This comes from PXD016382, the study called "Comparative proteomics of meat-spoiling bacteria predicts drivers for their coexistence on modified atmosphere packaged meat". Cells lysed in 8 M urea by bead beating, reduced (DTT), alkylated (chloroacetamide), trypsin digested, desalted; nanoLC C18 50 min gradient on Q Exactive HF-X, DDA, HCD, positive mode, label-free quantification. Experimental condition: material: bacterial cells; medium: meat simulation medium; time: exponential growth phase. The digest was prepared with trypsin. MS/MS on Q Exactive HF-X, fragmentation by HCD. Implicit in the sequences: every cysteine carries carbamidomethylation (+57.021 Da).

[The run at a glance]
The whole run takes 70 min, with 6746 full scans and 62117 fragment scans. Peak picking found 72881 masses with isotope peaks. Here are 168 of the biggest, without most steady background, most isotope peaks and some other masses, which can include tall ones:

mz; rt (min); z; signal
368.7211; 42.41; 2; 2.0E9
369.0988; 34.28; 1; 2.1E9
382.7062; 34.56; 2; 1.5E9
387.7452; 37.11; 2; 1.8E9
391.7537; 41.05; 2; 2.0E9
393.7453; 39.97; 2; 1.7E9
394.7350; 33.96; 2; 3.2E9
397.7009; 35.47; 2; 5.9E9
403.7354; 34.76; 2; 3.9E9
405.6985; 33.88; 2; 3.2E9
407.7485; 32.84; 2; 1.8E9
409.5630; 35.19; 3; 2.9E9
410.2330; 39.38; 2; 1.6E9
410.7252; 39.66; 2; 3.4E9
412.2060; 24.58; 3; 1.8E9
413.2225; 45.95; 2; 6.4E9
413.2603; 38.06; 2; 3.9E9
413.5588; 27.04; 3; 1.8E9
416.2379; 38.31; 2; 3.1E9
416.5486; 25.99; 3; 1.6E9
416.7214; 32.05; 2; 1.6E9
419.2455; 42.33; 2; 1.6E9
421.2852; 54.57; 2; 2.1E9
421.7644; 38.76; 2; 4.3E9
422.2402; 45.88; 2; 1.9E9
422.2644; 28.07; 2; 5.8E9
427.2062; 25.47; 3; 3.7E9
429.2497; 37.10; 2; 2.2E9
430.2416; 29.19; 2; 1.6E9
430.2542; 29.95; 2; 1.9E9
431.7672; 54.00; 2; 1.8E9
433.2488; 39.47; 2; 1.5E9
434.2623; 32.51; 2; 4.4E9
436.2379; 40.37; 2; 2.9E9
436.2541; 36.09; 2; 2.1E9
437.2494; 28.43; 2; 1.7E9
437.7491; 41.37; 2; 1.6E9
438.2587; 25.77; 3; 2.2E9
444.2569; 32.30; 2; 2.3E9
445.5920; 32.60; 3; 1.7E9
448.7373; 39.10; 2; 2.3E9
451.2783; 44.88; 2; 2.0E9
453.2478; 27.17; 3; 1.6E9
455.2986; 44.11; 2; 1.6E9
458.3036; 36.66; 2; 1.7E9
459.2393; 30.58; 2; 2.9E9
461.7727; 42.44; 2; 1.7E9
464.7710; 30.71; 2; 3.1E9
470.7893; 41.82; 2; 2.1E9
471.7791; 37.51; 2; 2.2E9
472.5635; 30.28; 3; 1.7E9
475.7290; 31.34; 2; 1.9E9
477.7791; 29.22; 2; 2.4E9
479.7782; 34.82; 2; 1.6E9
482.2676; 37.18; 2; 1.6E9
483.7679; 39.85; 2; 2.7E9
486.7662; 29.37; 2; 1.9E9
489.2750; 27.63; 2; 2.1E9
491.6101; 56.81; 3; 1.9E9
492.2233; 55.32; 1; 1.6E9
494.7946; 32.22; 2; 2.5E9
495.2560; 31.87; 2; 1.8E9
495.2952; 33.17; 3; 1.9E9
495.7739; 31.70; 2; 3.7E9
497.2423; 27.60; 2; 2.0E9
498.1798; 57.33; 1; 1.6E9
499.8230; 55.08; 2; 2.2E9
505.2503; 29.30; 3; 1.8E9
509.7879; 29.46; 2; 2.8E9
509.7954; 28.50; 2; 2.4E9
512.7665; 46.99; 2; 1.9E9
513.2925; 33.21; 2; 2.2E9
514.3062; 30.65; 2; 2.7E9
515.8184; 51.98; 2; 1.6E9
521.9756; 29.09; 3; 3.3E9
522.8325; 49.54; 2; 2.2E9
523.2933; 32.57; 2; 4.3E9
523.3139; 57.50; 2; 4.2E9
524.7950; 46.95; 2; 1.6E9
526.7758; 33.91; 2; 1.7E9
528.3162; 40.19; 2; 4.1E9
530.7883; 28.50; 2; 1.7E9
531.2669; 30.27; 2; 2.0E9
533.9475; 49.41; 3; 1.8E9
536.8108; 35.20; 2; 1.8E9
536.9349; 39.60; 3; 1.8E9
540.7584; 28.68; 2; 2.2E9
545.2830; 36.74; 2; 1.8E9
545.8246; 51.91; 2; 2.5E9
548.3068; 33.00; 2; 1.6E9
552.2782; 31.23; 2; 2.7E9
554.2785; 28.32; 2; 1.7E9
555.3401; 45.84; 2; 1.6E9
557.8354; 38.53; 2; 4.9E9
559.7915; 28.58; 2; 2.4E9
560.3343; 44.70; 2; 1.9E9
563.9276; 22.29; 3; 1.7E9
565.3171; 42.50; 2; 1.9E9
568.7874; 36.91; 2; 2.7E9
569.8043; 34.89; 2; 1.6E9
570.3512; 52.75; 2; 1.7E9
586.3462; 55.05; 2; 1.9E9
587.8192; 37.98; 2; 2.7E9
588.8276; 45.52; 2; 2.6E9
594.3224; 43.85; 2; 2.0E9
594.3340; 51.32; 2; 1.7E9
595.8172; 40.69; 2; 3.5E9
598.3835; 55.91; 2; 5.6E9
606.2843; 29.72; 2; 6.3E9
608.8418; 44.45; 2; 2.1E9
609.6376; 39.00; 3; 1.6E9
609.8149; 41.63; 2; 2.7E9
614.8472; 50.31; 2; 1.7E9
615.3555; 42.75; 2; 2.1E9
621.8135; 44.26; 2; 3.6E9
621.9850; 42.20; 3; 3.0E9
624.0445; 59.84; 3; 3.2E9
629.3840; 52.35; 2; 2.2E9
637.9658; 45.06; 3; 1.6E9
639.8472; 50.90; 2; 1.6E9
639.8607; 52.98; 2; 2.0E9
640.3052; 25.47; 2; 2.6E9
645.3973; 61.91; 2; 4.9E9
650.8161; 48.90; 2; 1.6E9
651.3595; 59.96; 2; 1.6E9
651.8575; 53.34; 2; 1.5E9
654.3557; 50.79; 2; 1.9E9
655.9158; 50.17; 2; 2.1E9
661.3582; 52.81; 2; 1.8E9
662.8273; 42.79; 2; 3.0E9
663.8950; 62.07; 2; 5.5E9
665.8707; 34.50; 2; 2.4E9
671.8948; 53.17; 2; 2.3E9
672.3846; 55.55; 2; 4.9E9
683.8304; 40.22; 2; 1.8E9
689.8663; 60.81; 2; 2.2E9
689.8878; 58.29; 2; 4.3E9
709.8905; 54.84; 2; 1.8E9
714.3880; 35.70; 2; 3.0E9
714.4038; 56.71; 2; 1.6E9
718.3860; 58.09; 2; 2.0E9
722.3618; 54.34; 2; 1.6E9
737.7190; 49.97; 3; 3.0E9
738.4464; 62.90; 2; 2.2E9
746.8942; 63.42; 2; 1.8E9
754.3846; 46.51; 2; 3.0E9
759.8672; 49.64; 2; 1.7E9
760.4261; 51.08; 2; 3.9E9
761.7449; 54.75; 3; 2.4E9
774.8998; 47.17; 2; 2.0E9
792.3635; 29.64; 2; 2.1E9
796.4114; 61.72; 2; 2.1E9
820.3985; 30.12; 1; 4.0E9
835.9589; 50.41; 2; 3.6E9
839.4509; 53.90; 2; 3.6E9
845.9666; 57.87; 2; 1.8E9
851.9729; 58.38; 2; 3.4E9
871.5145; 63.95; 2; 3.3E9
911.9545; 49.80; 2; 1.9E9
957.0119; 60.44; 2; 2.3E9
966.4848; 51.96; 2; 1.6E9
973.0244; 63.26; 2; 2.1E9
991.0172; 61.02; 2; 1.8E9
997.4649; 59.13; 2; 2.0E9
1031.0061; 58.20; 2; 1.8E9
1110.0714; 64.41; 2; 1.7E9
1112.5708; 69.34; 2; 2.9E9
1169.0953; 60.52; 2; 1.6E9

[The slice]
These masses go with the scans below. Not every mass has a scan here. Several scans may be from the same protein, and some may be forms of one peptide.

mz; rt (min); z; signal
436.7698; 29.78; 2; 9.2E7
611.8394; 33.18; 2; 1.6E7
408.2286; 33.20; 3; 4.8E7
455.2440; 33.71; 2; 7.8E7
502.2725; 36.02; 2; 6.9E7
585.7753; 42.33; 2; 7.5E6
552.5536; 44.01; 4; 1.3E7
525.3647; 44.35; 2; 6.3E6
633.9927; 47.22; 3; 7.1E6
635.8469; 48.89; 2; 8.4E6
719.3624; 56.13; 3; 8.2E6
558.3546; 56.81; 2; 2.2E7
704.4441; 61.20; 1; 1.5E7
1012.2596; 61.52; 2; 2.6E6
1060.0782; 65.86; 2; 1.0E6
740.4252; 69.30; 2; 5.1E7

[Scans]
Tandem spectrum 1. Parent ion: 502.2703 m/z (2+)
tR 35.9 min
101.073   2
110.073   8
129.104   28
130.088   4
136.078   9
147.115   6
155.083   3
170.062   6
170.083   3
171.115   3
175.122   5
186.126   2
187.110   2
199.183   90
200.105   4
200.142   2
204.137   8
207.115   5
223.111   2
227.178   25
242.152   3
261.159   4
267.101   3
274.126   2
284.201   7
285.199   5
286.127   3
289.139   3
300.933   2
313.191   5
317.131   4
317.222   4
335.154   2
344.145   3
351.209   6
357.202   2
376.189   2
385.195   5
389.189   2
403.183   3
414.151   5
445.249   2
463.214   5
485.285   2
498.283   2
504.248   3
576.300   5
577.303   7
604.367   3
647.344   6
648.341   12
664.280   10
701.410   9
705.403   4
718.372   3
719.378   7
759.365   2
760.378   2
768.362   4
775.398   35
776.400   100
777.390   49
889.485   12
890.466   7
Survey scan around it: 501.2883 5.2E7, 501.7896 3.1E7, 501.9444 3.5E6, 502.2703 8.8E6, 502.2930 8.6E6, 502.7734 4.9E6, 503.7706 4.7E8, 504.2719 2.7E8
Peptide: LLLCQDNK, probability 90%
Annotation:
101.073   2 [imm Q]
110.073   8 [?]
129.104   28 [y1-H2O]
130.088   4 [y1-NH3]
136.078   9 [?]
147.115   6 [y1]
155.083   3 [?]
170.062   6 [?]
170.083   3 [?]
171.115   3 [?]
175.122   5 [?]
186.126   2 [?]
187.110   2 [?]
199.183   90 [a2]
200.105   4 [?]
200.142   2 [?]
204.137   8 [?]
207.115   5 [?]
223.111   2 [?]
227.178   25 [b2]
242.152   3 [?]
261.159   4 [y2]
267.101   3 [?]
274.126   2 [?]
284.201   7 [?]
285.199   5 [?]
286.127   3 [?]
289.139   3 [?]
300.933   2 [?]
313.191   5 [?]
317.131   4 [?]
317.222   4 [?]
335.154   2 [?]
344.145   3 [?]
351.209   6 [?]
357.202   2 [?]
376.189   2 [y3]
385.195   5 [?]
389.189   2 [y6 2+]
403.183   3 [?]
414.151   5 [?]
445.249   2 [?]
463.214   5 [?]
485.285   2 [?]
498.283   2 [?]
504.248   3 [y4]
576.300   5 [?]
577.303   7 [?]
604.367   3 [?]
647.344   6 [?]
648.341   12 [?]
664.280   10 [y5]
701.410   9 [?]
705.403   4 [?]
718.372   3 [?]
719.378   7 [?]
759.365   2 [?]
760.378   2 [?]
768.362   4 [?]
775.398   35 [?]
776.400   100 [?]
777.390   49 [?]
889.485   12 [?]
890.466   7 [?]

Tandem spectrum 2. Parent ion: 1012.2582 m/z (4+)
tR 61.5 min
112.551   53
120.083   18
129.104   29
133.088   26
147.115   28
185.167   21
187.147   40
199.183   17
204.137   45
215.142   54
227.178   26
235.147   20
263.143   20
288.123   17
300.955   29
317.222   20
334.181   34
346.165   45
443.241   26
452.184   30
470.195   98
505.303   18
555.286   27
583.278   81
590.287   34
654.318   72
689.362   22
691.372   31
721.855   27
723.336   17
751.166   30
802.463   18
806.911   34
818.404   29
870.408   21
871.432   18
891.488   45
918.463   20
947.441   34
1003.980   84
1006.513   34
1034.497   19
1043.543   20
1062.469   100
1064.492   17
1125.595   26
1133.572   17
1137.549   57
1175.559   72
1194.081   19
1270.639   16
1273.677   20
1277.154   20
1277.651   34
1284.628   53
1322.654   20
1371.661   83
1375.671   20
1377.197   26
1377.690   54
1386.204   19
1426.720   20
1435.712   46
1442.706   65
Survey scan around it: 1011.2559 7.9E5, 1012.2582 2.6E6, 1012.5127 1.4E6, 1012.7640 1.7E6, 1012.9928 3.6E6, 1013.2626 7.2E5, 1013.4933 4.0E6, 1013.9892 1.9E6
Peptide: ITSEQLQELPEHEFYYHEIIGLTVIDEEENELGK with an M+1 precursor, probability 85% or something else, probability 15%
Annotation:
112.551   53 [?]
120.083   18 [imm F]
129.104   29 [y1-H2O]
133.088   26 [?]
147.115   28 [y1]
185.167   21 [?]
187.147   40 [a2]
199.183   17 [?]
204.137   45 [y2]
215.142   54 [b2]
227.178   26 [?]
235.147   20 [?]
263.143   20 [?]
288.123   17 [?]
300.955   29 [?]
317.222   20 [y3]
334.181   34 [?]
346.165   45 [?]
443.241   26 [?]
452.184   30 [?]
470.195   98 [?]
505.303   18 [?]
555.286   27 [?]
583.278   81 [?]
590.287   34 [?]
654.318   72 [?]
689.362   22 [y6]
691.372   31 [?]
721.855   27 [?]
723.336   17 [?]
751.166   30 [?]
802.463   18 [?]
806.911   34 [?]
818.404   29 [y7]
870.408   21 [?]
871.432   18 [?]
891.488   45 [?]
918.463   20 [?]
947.441   34 [y8]
1003.980   84 [?]
1006.513   34 [?]
1034.497   19 [?]
1043.543   20 [?]
1062.469   100 [y9]
1064.492   17 [b17-NH3 2+]
1125.595   26 [?]
1133.572   17 [?]
1137.549   57 [b18 2+]
1175.559   72 [y10]
1194.081   19 [b19 2+]
1270.639   16 [b21-NH3 2+]
1273.677   20 [?]
1277.154   20 [?]
1277.651   34 [y32 3+]
1284.628   53 [?]
1322.654   20 [?]
1371.661   83 [?]
1375.671   20 [y12]
1377.197   26 [b23-H2O 2+]
1377.690   54 [b23-NH3 2+]
1386.204   19 [b23 2+]
1426.720   20 [b24-H2O 2+]
1435.712   46 [b24 2+]
1442.706   65 [?]

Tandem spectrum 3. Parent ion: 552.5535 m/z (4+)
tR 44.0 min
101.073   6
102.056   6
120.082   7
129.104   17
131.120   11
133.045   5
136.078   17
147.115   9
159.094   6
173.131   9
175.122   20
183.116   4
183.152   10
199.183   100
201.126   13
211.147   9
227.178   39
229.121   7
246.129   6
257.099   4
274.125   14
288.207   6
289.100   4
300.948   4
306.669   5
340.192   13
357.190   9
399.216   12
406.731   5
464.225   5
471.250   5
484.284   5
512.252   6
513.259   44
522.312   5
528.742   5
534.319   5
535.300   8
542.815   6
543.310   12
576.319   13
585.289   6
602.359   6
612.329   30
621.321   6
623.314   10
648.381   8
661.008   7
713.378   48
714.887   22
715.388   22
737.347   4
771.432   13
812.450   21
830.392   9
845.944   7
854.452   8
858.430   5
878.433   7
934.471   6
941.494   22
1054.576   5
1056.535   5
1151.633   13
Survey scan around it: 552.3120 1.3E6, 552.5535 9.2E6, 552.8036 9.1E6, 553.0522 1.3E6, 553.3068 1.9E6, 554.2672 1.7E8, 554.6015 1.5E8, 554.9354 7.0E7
Peptide: LLLCQDNKAPLEVTVNSHR, probability 99%
Annotation:
101.073   6 [imm Q]
102.056   6 [imm E]
120.082   7 [?]
129.104   17 [?]
131.120   11 [?]
133.045   5 [imm C(cam)]
136.078   17 [?]
147.115   9 [?]
159.094   6 [?]
173.131   9 [internal VT-CO]
175.122   20 [y1]
183.116   4 [internal VT-H2O]
183.152   10 [internal PL-CO]
199.183   100 [a2]
201.126   13 [internal VT]
211.147   9 [internal PL]
227.178   39 [b2]
229.121   7 [internal EV]
246.129   6 [internal LC-CO]
257.099   4 [?]
274.125   14 [internal LC]
288.207   6 [?]
289.100   4 [internal CQ]
300.948   4 [?]
306.669   5 [y5 2+]
340.192   13 [internal PLE]
357.190   9 [y6 2+]
399.216   12 [y3]
406.731   5 [y7 2+]
464.225   5 [?]
471.250   5 [y8 2+]
484.284   5 [?]
512.252   6 [?]
513.259   44 [y4]
522.312   5 [?]
528.742   5 [?]
534.319   5 [?]
535.300   8 [?]
542.815   6 [?]
543.310   12 [?]
576.319   13 [y10 2+]
585.289   6 [?]
602.359   6 [?]
612.329   30 [y5]
621.321   6 [?]
623.314   10 [y16 3+]
648.381   8 [?]
661.008   7 [y17 3+]
713.378   48 [y6]
714.887   22 [?]
715.388   22 [?]
737.347   4 [?]
771.432   13 [?]
812.450   21 [y7]
830.392   9 [?]
845.944   7 [y15-NH3 2+]
854.452   8 [y15 2+]
858.430   5 [?]
878.433   7 [?]
934.471   6 [y16 2+]
941.494   22 [y8]
1054.576   5 [y9]
1056.535   5 [?]
1151.633   13 [y10]

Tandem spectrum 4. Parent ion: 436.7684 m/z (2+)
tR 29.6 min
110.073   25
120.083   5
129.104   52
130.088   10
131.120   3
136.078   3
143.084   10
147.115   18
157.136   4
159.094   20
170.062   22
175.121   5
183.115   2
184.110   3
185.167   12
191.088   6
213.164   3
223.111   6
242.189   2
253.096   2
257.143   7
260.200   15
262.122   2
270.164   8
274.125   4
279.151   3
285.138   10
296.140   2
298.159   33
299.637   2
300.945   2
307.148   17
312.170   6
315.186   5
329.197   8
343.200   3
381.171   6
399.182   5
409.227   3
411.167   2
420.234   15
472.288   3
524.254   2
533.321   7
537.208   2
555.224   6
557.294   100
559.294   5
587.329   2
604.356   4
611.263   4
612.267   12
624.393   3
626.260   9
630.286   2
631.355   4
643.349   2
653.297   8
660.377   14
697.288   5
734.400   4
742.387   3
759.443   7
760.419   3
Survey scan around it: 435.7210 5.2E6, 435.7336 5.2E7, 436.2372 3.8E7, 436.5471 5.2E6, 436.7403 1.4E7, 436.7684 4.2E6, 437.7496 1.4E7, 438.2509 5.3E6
Peptide: IVNTQGLK, probability 90%
Annotation:
110.073   25 [?]
120.083   5 [?]
129.104   52 [y1-H2O]
130.088   10 [y1-NH3]
131.120   3 [?]
136.078   3 [?]
143.084   10 [?]
147.115   18 [y1]
157.136   4 [?]
159.094   20 [?]
170.062   22 [?]
175.121   5 [?]
183.115   2 [?]
184.110   3 [?]
185.167   12 [a2]
191.088   6 [?]
213.164   3 [b2]
223.111   6 [?]
242.189   2 [y2-H2O]
253.096   2 [?]
257.143   7 [?]
260.200   15 [y2]
262.122   2 [?]
270.164   8 [?]
274.125   4 [?]
279.151   3 [?]
285.138   10 [?]
296.140   2 [?]
298.159   33 [?]
299.637   2 [?]
300.945   2 [?]
307.148   17 [?]
312.170   6 [?]
315.186   5 [?]
329.197   8 [?]
343.200   3 [?]
381.171   6 [?]
399.182   5 [?]
409.227   3 [?]
411.167   2 [?]
420.234   15 [?]
472.288   3 [?]
524.254   2 [?]
533.321   7 [?]
537.208   2 [?]
555.224   6 [?]
557.294   100 [?]
559.294   5 [?]
587.329   2 [?]
604.356   4 [?]
611.263   4 [?]
612.267   12 [?]
624.393   3 [?]
626.260   9 [?]
630.286   2 [?]
631.355   4 [?]
643.349   2 [y6-NH3]
653.297   8 [?]
660.377   14 [y6]
697.288   5 [?]
734.400   4 [?]
742.387   3 [?]
759.443   7 [y7]
760.419   3 [?]

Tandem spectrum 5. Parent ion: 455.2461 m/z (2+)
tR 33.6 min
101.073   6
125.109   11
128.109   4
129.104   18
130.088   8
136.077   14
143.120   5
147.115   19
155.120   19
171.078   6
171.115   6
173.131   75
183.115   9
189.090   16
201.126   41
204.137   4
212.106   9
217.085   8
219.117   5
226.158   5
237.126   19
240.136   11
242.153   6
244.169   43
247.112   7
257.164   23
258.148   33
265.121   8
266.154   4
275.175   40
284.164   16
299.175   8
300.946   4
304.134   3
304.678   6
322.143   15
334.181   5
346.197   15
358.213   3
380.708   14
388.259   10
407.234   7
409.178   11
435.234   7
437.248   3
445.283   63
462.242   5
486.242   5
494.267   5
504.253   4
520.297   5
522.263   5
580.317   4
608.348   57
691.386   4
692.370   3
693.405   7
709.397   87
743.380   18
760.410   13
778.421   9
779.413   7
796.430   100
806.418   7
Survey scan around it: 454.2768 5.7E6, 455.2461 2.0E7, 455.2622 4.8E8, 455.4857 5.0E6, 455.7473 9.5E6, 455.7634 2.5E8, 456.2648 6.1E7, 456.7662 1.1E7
Peptide: SELYNVGK, probability 90%
Annotation:
101.073   6 [?]
125.109   11 [?]
128.109   4 [?]
129.104   18 [y1-H2O]
130.088   8 [y1-NH3]
136.077   14 [imm Y]
143.120   5 [?]
147.115   19 [y1]
155.120   19 [?]
171.078   6 [?]
171.115   6 [?]
173.131   75 [?]
183.115   9 [?]
189.090   16 [a2]
201.126   41 [?]
204.137   4 [y2]
212.106   9 [?]
217.085   8 [b2]
219.117   5 [?]
226.158   5 [?]
237.126   19 [?]
240.136   11 [?]
242.153   6 [?]
244.169   43 [?]
247.112   7 [?]
257.164   23 [?]
258.148   33 [?]
265.121   8 [?]
266.154   4 [?]
275.175   40 [?]
284.164   16 [?]
299.175   8 [?]
300.946   4 [?]
304.134   3 [?]
304.678   6 [?]
322.143   15 [?]
334.181   5 [?]
346.197   15 [?]
358.213   3 [?]
380.708   14 [?]
388.259   10 [?]
407.234   7 [?]
409.178   11 [?]
435.234   7 [?]
437.248   3 [?]
445.283   63 [?]
462.242   5 [?]
486.242   5 [?]
494.267   5 [?]
504.253   4 [?]
520.297   5 [?]
522.263   5 [?]
580.317   4 [y5]
608.348   57 [?]
691.386   4 [?]
692.370   3 [?]
693.405   7 [y6]
709.397   87 [?]
743.380   18 [?]
760.410   13 [?]
778.421   9 [?]
779.413   7 [?]
796.430   100 [?]
806.418   7 [?]
Apparently also in the isolation window: LSTYGIQK, 2+, precursor 455.26. Ions: 201.13 [b2], 275.18 [y2], 388.26 [y3], 445.28 [y4], 522.26 [b5], 608.35 [y5], 709.40 [y6], 796.43 [y7]

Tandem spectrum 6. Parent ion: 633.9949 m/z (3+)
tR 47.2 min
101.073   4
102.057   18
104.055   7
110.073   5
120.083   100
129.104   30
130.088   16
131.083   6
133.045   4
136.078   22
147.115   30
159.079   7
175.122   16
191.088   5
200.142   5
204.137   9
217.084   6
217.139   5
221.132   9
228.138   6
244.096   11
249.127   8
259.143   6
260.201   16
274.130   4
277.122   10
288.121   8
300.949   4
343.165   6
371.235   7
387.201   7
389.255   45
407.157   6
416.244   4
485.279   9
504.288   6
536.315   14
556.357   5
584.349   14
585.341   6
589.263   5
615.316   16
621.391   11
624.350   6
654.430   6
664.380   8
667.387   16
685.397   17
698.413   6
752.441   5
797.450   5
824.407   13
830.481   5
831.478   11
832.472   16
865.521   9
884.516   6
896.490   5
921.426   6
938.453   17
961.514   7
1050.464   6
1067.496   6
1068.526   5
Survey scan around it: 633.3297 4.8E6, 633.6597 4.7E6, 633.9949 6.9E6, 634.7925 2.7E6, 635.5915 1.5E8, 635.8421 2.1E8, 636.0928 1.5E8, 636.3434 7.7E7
Peptide: KINEVTFENCQFEIK with an M+1 precursor, probability 99%
Annotation:
101.073   4 [imm Q]
102.057   18 [imm E]
104.055   7 [?]
110.073   5 [?]
120.083   100 [imm F]
129.104   30 [y1-H2O]
130.088   16 [y1-NH3]
131.083   6 [?]
133.045   4 [imm C(cam)]
136.078   22 [?]
147.115   30 [y1]
159.079   7 [?]
175.122   16 [?]
191.088   5 [?]
200.142   5 [internal IN-CO]
204.137   9 [?]
217.084   6 [?]
217.139   5 [?]
221.132   9 [internal TF-CO]
228.138   6 [internal IN]
244.096   11 [internal NE]
249.127   8 [internal TF]
259.143   6 [?]
260.201   16 [y2]
274.130   4 [?]
277.122   10 [internal FE]
288.121   8 [?]
300.949   4 [?]
343.165   6 [internal NEV]
371.235   7 [y3-H2O]
387.201   7 [?]
389.255   45 [?]
407.157   6 [?]
416.244   4 [?]
485.279   9 [b4]
504.288   6 [?]
536.315   14 [y4]
556.357   5 [a5]
584.349   14 [b5]
585.341   6 [?]
589.263   5 [?]
615.316   16 [?]
621.391   11 [?]
624.350   6 [?]
654.430   6 [?]
664.380   8 [y5]
667.387   16 [b6-H2O]
685.397   17 [b6]
698.413   6 [?]
752.441   5 [?]
797.450   5 [?]
824.407   13 [y6]
830.481   5 [?]
831.478   11 [?]
832.472   16 [b7]
865.521   9 [?]
884.516   6 [?]
896.490   5 [?]
921.426   6 [y7-NH3]
938.453   17 [y7]
961.514   7 [b8]
1050.464   6 [y8-NH3]
1067.496   6 [y8]
1068.526   5 [?]

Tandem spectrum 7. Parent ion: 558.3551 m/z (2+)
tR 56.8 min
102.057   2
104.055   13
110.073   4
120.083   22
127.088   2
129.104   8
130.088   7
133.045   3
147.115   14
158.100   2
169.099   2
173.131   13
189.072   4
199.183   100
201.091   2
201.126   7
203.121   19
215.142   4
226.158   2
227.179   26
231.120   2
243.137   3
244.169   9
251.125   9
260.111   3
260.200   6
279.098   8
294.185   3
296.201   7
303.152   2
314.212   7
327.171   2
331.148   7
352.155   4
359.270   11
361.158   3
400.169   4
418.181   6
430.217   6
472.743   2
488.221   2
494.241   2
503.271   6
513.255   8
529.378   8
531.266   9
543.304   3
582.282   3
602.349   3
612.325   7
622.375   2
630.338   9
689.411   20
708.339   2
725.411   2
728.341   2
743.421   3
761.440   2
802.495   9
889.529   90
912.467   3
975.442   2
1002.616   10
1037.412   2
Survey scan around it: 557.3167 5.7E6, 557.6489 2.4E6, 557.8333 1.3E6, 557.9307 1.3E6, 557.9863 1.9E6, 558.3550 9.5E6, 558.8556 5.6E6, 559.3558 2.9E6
Peptide: IISLCGIVIK, probability 99%
Annotation:
102.057   2 [?]
104.055   13 [?]
110.073   4 [?]
120.083   22 [?]
127.088   2 [?]
129.104   8 [y1-H2O]
130.088   7 [y1-NH3]
133.045   3 [imm C(cam)]
147.115   14 [y1]
158.100   2 [?]
169.099   2 [?]
173.131   13 [internal IS-CO]
189.072   4 [?]
199.183   100 [a2]
201.091   2 [?]
201.126   7 [internal IS]
203.121   19 [?]
215.142   4 [?]
226.158   2 [?]
227.179   26 [b2]
231.120   2 [?]
243.137   3 [?]
244.169   9 [?]
251.125   9 [?]
260.111   3 [?]
260.200   6 [y2]
279.098   8 [?]
294.185   3 [?]
296.201   7 [b3-H2O]
303.152   2 [?]
314.212   7 [b3]
327.171   2 [?]
331.148   7 [internal LCG]
352.155   4 [?]
359.270   11 [y3]
361.158   3 [internal SLC]
400.169   4 [?]
418.181   6 [internal SLCG]
430.217   6 [internal CGIV]
472.743   2 [?]
488.221   2 [?]
494.241   2 [?]
503.271   6 [?]
513.255   8 [?]
529.378   8 [y5]
531.266   9 [?]
543.304   3 [?]
582.282   3 [?]
602.349   3 [?]
612.325   7 [?]
622.375   2 [?]
630.338   9 [?]
689.411   20 [y6]
708.339   2 [?]
725.411   2 [?]
728.341   2 [?]
743.421   3 [?]
761.440   2 [?]
802.495   9 [y7]
889.529   90 [y8]
912.467   3 [?]
975.442   2 [?]
1002.616   10 [y9]
1037.412   2 [?]

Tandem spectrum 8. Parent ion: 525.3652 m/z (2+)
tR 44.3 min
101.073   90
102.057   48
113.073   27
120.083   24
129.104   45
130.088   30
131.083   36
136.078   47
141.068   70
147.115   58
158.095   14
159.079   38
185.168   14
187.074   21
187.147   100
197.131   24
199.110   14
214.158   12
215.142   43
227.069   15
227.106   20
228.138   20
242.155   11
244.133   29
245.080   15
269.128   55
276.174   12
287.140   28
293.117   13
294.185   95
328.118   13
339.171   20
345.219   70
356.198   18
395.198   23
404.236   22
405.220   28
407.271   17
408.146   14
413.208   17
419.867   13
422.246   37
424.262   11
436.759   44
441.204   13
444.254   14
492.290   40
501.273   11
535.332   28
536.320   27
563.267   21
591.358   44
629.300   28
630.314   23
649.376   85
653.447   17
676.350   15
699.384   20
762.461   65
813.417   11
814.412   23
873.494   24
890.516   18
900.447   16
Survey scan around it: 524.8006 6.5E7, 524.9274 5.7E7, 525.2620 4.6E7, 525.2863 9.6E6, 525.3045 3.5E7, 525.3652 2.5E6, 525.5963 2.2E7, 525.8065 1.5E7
Peptide: none found

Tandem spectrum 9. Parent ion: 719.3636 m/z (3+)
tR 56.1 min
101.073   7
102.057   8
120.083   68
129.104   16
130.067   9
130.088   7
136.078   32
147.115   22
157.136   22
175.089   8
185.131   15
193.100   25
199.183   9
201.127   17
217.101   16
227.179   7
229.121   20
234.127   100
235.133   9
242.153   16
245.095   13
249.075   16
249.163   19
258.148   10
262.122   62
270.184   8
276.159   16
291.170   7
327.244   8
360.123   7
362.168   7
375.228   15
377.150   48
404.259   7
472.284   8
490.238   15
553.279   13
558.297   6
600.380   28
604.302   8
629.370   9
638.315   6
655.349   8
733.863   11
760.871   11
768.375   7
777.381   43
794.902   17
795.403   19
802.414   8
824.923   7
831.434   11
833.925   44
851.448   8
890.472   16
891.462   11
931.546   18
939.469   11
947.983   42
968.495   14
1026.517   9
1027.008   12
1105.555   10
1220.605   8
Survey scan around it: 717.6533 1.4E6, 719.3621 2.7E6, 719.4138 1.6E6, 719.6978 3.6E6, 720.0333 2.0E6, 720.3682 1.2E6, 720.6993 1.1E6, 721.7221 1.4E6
Peptide: NFDIISFVDHHNINDVEK, probability 99%
Annotation:
101.073   7 [?]
102.057   8 [imm E]
120.083   68 [imm F]
129.104   16 [y1-H2O]
130.067   9 [?]
130.088   7 [y1-NH3]
136.078   32 [?]
147.115   22 [y1]
157.136   22 [?]
175.089   8 [?]
185.131   15 [?]
193.100   25 [?]
199.183   9 [internal II-CO]
201.127   17 [internal IS]
217.101   16 [?]
227.179   7 [internal II]
229.121   20 [internal DI]
234.127   100 [a2]
235.133   9 [?]
242.153   16 [?]
245.095   13 [b2-NH3]
249.075   16 [?]
249.163   19 [?]
258.148   10 [y2-H2O]
262.122   62 [b2]
270.184   8 [?]
276.159   16 [y2]
291.170   7 [?]
327.244   8 [?]
360.123   7 [b3-NH3]
362.168   7 [?]
375.228   15 [y3]
377.150   48 [b3]
404.259   7 [?]
472.284   8 [?]
490.238   15 [b4]
553.279   13 [y9 2+]
558.297   6 [?]
600.380   28 [?]
604.302   8 [y5]
629.370   9 [?]
638.315   6 [?]
655.349   8 [?]
733.863   11 [y12 2+]
760.871   11 [?]
768.375   7 [b13-NH3 2+]
777.381   43 [y13 2+]
794.902   17 [?]
795.403   19 [?]
802.414   8 [?]
824.923   7 [y14-H2O 2+]
831.434   11 [y7]
833.925   44 [y14 2+]
851.448   8 [?]
890.472   16 [y15 2+]
891.462   11 [?]
931.546   18 [?]
939.469   11 [y16-NH3 2+]
947.983   42 [y16 2+]
968.495   14 [y8]
1026.517   9 [?]
1027.008   12 [?]
1105.555   10 [y9]
1220.605   8 [?]

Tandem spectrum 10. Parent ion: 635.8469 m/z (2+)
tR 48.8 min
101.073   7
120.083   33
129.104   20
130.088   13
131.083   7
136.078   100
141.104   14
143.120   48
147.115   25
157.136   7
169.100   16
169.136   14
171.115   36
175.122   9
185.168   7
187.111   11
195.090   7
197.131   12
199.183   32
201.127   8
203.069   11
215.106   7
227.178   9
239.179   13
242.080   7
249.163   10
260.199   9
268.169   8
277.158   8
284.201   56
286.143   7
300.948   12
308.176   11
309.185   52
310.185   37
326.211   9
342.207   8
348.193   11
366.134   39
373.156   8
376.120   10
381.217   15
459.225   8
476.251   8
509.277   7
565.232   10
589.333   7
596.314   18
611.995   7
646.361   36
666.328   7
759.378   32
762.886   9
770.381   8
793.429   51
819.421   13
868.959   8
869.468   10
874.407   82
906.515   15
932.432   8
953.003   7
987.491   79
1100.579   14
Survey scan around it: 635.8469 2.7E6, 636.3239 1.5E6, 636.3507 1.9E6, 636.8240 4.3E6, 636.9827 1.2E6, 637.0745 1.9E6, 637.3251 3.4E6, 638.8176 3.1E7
Peptide: GLIIDYSQAYK, probability 99%
Annotation:
101.073   7 [imm Q]
120.083   33 [?]
129.104   20 [y1-H2O]
130.088   13 [y1-NH3]
131.083   7 [?]
136.078   100 [imm Y]
141.104   14 [?]
143.120   48 [a2]
147.115   25 [y1]
157.136   7 [?]
169.100   16 [?]
169.136   14 [?]
171.115   36 [b2]
175.122   9 [?]
185.168   7 [?]
187.111   11 [?]
195.090   7 [?]
197.131   12 [?]
199.183   32 [internal LI-CO]
201.127   8 [?]
203.069   11 [?]
215.106   7 [?]
227.178   9 [internal LI]
239.179   13 [?]
242.080   7 [?]
249.163   10 [?]
260.199   9 [?]
268.169   8 [?]
277.158   8 [?]
284.201   56 [b3]
286.143   7 [?]
300.948   12 [?]
308.176   11 [?]
309.185   52 [?]
310.185   37 [?]
326.211   9 [?]
342.207   8 [internal IID]
348.193   11 [?]
366.134   39 [internal DYS]
373.156   8 [?]
376.120   10 [?]
381.217   15 [y3]
459.225   8 [?]
476.251   8 [?]
509.277   7 [y4]
565.232   10 [?]
589.333   7 [?]
596.314   18 [y5]
611.995   7 [?]
646.361   36 [?]
666.328   7 [?]
759.378   32 [y6]
762.886   9 [?]
770.381   8 [?]
793.429   51 [?]
819.421   13 [?]
868.959   8 [?]
869.468   10 [?]
874.407   82 [y7]
906.515   15 [?]
932.432   8 [?]
953.003   7 [?]
987.491   79 [y8]
1100.579   14 [y9]

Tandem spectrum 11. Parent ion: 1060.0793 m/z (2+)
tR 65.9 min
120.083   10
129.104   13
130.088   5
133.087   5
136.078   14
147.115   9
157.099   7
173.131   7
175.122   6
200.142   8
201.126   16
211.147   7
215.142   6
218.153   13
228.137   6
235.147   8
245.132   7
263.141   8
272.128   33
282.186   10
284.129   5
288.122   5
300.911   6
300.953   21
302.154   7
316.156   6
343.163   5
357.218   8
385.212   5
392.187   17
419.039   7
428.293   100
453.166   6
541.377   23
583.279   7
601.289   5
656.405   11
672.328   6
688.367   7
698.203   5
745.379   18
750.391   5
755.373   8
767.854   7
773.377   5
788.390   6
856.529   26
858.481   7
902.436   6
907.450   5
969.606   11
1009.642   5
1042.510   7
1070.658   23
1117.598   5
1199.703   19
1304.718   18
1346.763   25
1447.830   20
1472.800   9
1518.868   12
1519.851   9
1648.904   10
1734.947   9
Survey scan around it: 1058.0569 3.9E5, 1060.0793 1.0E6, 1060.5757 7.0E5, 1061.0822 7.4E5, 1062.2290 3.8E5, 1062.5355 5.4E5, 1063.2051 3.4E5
Peptide: GVDLSEATFETISLDIPLAK, probability 99%
Annotation:
120.083   10 [imm F]
129.104   13 [a2]
130.088   5 [y1-NH3]
133.087   5 [?]
136.078   14 [?]
147.115   9 [y1]
157.099   7 [b2]
173.131   7 [?]
175.122   6 [?]
200.142   8 [y2-H2O]
201.126   16 [y2-NH3]
211.147   7 [internal IP]
215.142   6 [internal TI]
218.153   13 [y2]
228.137   6 [?]
235.147   8 [?]
245.132   7 [?]
263.141   8 [?]
272.128   33 [b3]
282.186   10 [internal PLA]
284.129   5 [?]
288.122   5 [internal SEA]
300.911   6 [?]
300.953   21 [?]
302.154   7 [?]
316.156   6 [internal DLS]
343.163   5 [?]
357.218   8 [a4]
385.212   5 [b4]
392.187   17 [?]
419.039   7 [?]
428.293   100 [y4]
453.166   6 [?]
541.377   23 [y5]
583.279   7 [b6-H2O]
601.289   5 [b6]
656.405   11 [y6]
672.328   6 [b7]
688.367   7 [?]
698.203   5 [?]
745.379   18 [a8]
750.391   5 [?]
755.373   8 [b8-H2O]
767.854   7 [?]
773.377   5 [b8]
788.390   6 [?]
856.529   26 [y8]
858.481   7 [?]
902.436   6 [b9-H2O]
907.450   5 [?]
969.606   11 [y9]
1009.642   5 [?]
1042.510   7 [?]
1070.658   23 [y10]
1117.598   5 [?]
1199.703   19 [y11]
1304.718   18 [?]
1346.763   25 [y12]
1447.830   20 [y13]
1472.800   9 [?]
1518.868   12 [y14]
1519.851   9 [?]
1648.904   10 [?]
1734.947   9 [y16]

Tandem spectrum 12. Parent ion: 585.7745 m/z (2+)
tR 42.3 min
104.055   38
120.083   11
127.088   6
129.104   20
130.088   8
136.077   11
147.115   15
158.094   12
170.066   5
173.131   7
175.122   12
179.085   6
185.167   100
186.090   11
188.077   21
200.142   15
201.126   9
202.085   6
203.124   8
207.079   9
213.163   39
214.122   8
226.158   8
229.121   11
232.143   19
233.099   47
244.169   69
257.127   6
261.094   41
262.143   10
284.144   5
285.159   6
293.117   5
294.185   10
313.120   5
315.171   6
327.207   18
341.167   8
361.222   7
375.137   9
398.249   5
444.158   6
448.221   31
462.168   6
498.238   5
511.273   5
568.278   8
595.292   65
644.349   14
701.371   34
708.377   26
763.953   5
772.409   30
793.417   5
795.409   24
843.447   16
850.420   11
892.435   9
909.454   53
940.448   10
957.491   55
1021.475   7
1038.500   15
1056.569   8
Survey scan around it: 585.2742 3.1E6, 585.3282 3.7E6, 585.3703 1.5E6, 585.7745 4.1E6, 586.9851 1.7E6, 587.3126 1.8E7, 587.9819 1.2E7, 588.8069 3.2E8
Peptide: MENSLFSEGR with an M+1 precursor, probability 99%
Annotation:
104.055   38 [imm M]
120.083   11 [imm F]
127.088   6 [?]
129.104   20 [?]
130.088   8 [?]
136.077   11 [?]
147.115   15 [?]
158.094   12 [y1-NH3]
170.066   5 [?]
173.131   7 [?]
175.122   12 [y1]
179.085   6 [?]
185.167   100 [?]
186.090   11 [?]
188.077   21 [?]
200.142   15 [?]
201.126   9 [?]
202.085   6 [?]
203.124   8 [?]
207.079   9 [?]
213.163   39 [?]
214.122   8 [?]
226.158   8 [?]
229.121   11 [?]
232.143   19 [y2]
233.099   47 [a2]
244.169   69 [?]
257.127   6 [?]
261.094   41 [b2]
262.143   10 [?]
284.144   5 [?]
285.159   6 [?]
293.117   5 [?]
294.185   10 [?]
313.120   5 [?]
315.171   6 [internal NSL]
327.207   18 [?]
341.167   8 [?]
361.222   7 [?]
375.137   9 [b3]
398.249   5 [?]
444.158   6 [b4-H2O]
448.221   31 [y4]
462.168   6 [b4]
498.238   5 [?]
511.273   5 [?]
568.278   8 [?]
595.292   65 [y5]
644.349   14 [?]
701.371   34 [?]
708.377   26 [y6]
763.953   5 [?]
772.409   30 [?]
793.417   5 [?]
795.409   24 [y7]
843.447   16 [?]
850.420   11 [?]
892.435   9 [y8-NH3]
909.454   53 [y8]
940.448   10 [?]
957.491   55 [?]
1021.475   7 [y9-NH3]
1038.500   15 [y9]
1056.569   8 [?]

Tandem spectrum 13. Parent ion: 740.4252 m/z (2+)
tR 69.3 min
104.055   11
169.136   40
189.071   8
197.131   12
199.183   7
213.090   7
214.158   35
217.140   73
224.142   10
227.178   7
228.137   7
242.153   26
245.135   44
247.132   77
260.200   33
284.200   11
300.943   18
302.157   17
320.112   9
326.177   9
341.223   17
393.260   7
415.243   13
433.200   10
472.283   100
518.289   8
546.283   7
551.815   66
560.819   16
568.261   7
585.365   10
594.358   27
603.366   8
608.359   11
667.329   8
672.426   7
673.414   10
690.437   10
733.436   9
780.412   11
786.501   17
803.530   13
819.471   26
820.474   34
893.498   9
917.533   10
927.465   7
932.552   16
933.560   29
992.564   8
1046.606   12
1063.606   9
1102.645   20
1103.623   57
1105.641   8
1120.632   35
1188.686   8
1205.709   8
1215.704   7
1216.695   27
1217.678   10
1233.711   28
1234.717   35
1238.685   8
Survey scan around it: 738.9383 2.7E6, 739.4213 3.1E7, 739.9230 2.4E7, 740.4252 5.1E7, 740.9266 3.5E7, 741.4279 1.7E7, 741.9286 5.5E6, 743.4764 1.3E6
Peptide: QLVIVHLMEGLLD, probability 99%
Annotation:
104.055   11 [imm M]
169.136   40 [?]
189.071   8 [?]
197.131   12 [?]
199.183   7 [?]
213.090   7 [?]
214.158   35 [a2]
217.140   73 [?]
224.142   10 [b2-H2O]
227.178   7 [?]
228.137   7 [?]
242.153   26 [b2]
245.135   44 [?]
247.132   77 [y2]
260.200   33 [?]
284.200   11 [internal GLL]
300.943   18 [?]
302.157   17 [?]
320.112   9 [?]
326.177   9 [?]
341.223   17 [b3]
393.260   7 [b7-H2O 2+]
415.243   13 [?]
433.200   10 [?]
472.283   100 [?]
518.289   8 [?]
546.283   7 [y5]
551.815   66 [b10-H2O 2+]
560.819   16 [b10 2+]
568.261   7 [?]
585.365   10 [?]
594.358   27 [?]
603.366   8 [?]
608.359   11 [b11-H2O 2+]
667.329   8 [?]
672.426   7 [b6-H2O]
673.414   10 [b6-NH3]
690.437   10 [b6]
733.436   9 [?]
780.412   11 [?]
786.501   17 [b7-NH3]
803.530   13 [b7]
819.471   26 [?]
820.474   34 [?]
893.498   9 [?]
917.533   10 [b8-NH3]
927.465   7 [y8]
932.552   16 [?]
933.560   29 [?]
992.564   8 [?]
1046.606   12 [?]
1063.606   9 [b9]
1102.645   20 [?]
1103.623   57 [?]
1105.641   8 [?]
1120.632   35 [b10]
1188.686   8 [?]
1205.709   8 [?]
1215.704   7 [b11-H2O]
1216.695   27 [b11-NH3]
1217.678   10 [?]
1233.711   28 [b11]
1234.717   35 [b11 isotope]
1238.685   8 [y11]
Apparently also in the isolation window: IMMGLLSFIPDLK, 2+, precursor 739.42. Ions: 245.14 [b2], 260.20 [y2], 433.20 [b4], 472.28 [y4], 585.37 [y5], 819.47 [y7], 932.55 [y8]

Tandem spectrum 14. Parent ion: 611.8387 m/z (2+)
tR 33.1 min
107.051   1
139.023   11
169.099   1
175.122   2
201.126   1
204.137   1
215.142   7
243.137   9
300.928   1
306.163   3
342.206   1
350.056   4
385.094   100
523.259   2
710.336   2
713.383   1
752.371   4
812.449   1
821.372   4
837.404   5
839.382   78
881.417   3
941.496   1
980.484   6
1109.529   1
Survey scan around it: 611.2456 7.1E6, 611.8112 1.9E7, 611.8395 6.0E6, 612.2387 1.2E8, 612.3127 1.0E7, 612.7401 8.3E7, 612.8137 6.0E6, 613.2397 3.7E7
Against scan 3, the neutral mass is about 984.52 Da lighter. Shared peaks include scan 3's y1, y6, y7 and y8.
Peptide: APLEVTVNSHR, probability 90%
Annotation:
107.051   1 [?]
139.023   11 [?]
169.099   1 [b2]
175.122   2 [y1]
201.126   1 [?]
204.137   1 [?]
215.142   7 [?]
243.137   9 [?]
300.928   1 [?]
306.163   3 [?]
342.206   1 [?]
350.056   4 [?]
385.094   100 [?]
523.259   2 [?]
710.336   2 [?]
713.383   1 [y6]
752.371   4 [?]
812.449   1 [y7]
821.372   4 [?]
837.404   5 [?]
839.382   78 [?]
881.417   3 [?]
941.496   1 [y8]
980.484   6 [?]
1109.529   1 [?]
Apparently also in the isolation window: IEVETQSTMGK, 2+, precursor 611.81. Ions: 204.14 [y2], 243.14 [b2], 342.21 [b3], 523.26 [y5], 752.37 [y7], 881.42 [y8], 980.48 [y9], 1109.53 [y10]

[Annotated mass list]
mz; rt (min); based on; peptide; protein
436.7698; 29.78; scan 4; IVNTQGLK; rimM
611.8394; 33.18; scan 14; APLEVTVNSHR; rimM
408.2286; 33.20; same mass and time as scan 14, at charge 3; APLEVTVNSHR; rimM
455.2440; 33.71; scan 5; SELYNVGK; rimM
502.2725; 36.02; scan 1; LLLCQDNK; rimM
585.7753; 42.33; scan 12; MENSLFSEGR with an M+1 precursor; Pentapeptide repeat-containing protein (A0AAW8R8V9)
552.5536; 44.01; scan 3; LLLCQDNKAPLEVTVNSHR; rimM
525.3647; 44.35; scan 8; unassigned; -
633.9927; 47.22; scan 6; KINEVTFENCQFEIK with an M+1 precursor; a variant or close relative of Pentapeptide repeat-containing protein (A0AAW8R8V9)
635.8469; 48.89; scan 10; GLIIDYSQAYK; Pentapeptide repeat-containing protein (A0AAW8R8V9)
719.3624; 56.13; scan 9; NFDIISFVDHHNINDVEK; rimM
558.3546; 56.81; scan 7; IISLCGIVIK; Pentapeptide repeat-containing protein (A0AAW8R8V9)
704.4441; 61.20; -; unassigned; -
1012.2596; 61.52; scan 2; ITSEQLQELPEHEFYYHEIIGLTVIDEEENELGK with an M+1 precursor; rimM
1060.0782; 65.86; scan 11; GVDLSEATFETISLDIPLAK; Pentapeptide repeat-containing protein (A0AAW8R8V9)
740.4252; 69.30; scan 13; QLVIVHLMEGLLD; rimM

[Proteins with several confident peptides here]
- Scans 1, 2, 3, 4, 5, 9, 13 and 14: 8 peptides of Ribosome maturation factor RimM (rimM, A0A7Z8CXD4). These scans cover residues 2-17, 39-57, 61-78, 86-119 and 159-171 of its 171 residues.
- Scans 6, 7, 10, 11 and 12: 5 peptides of Pentapeptide repeat-containing protein (MX635_03130, A0AAW8R8V9) or of its close relatives.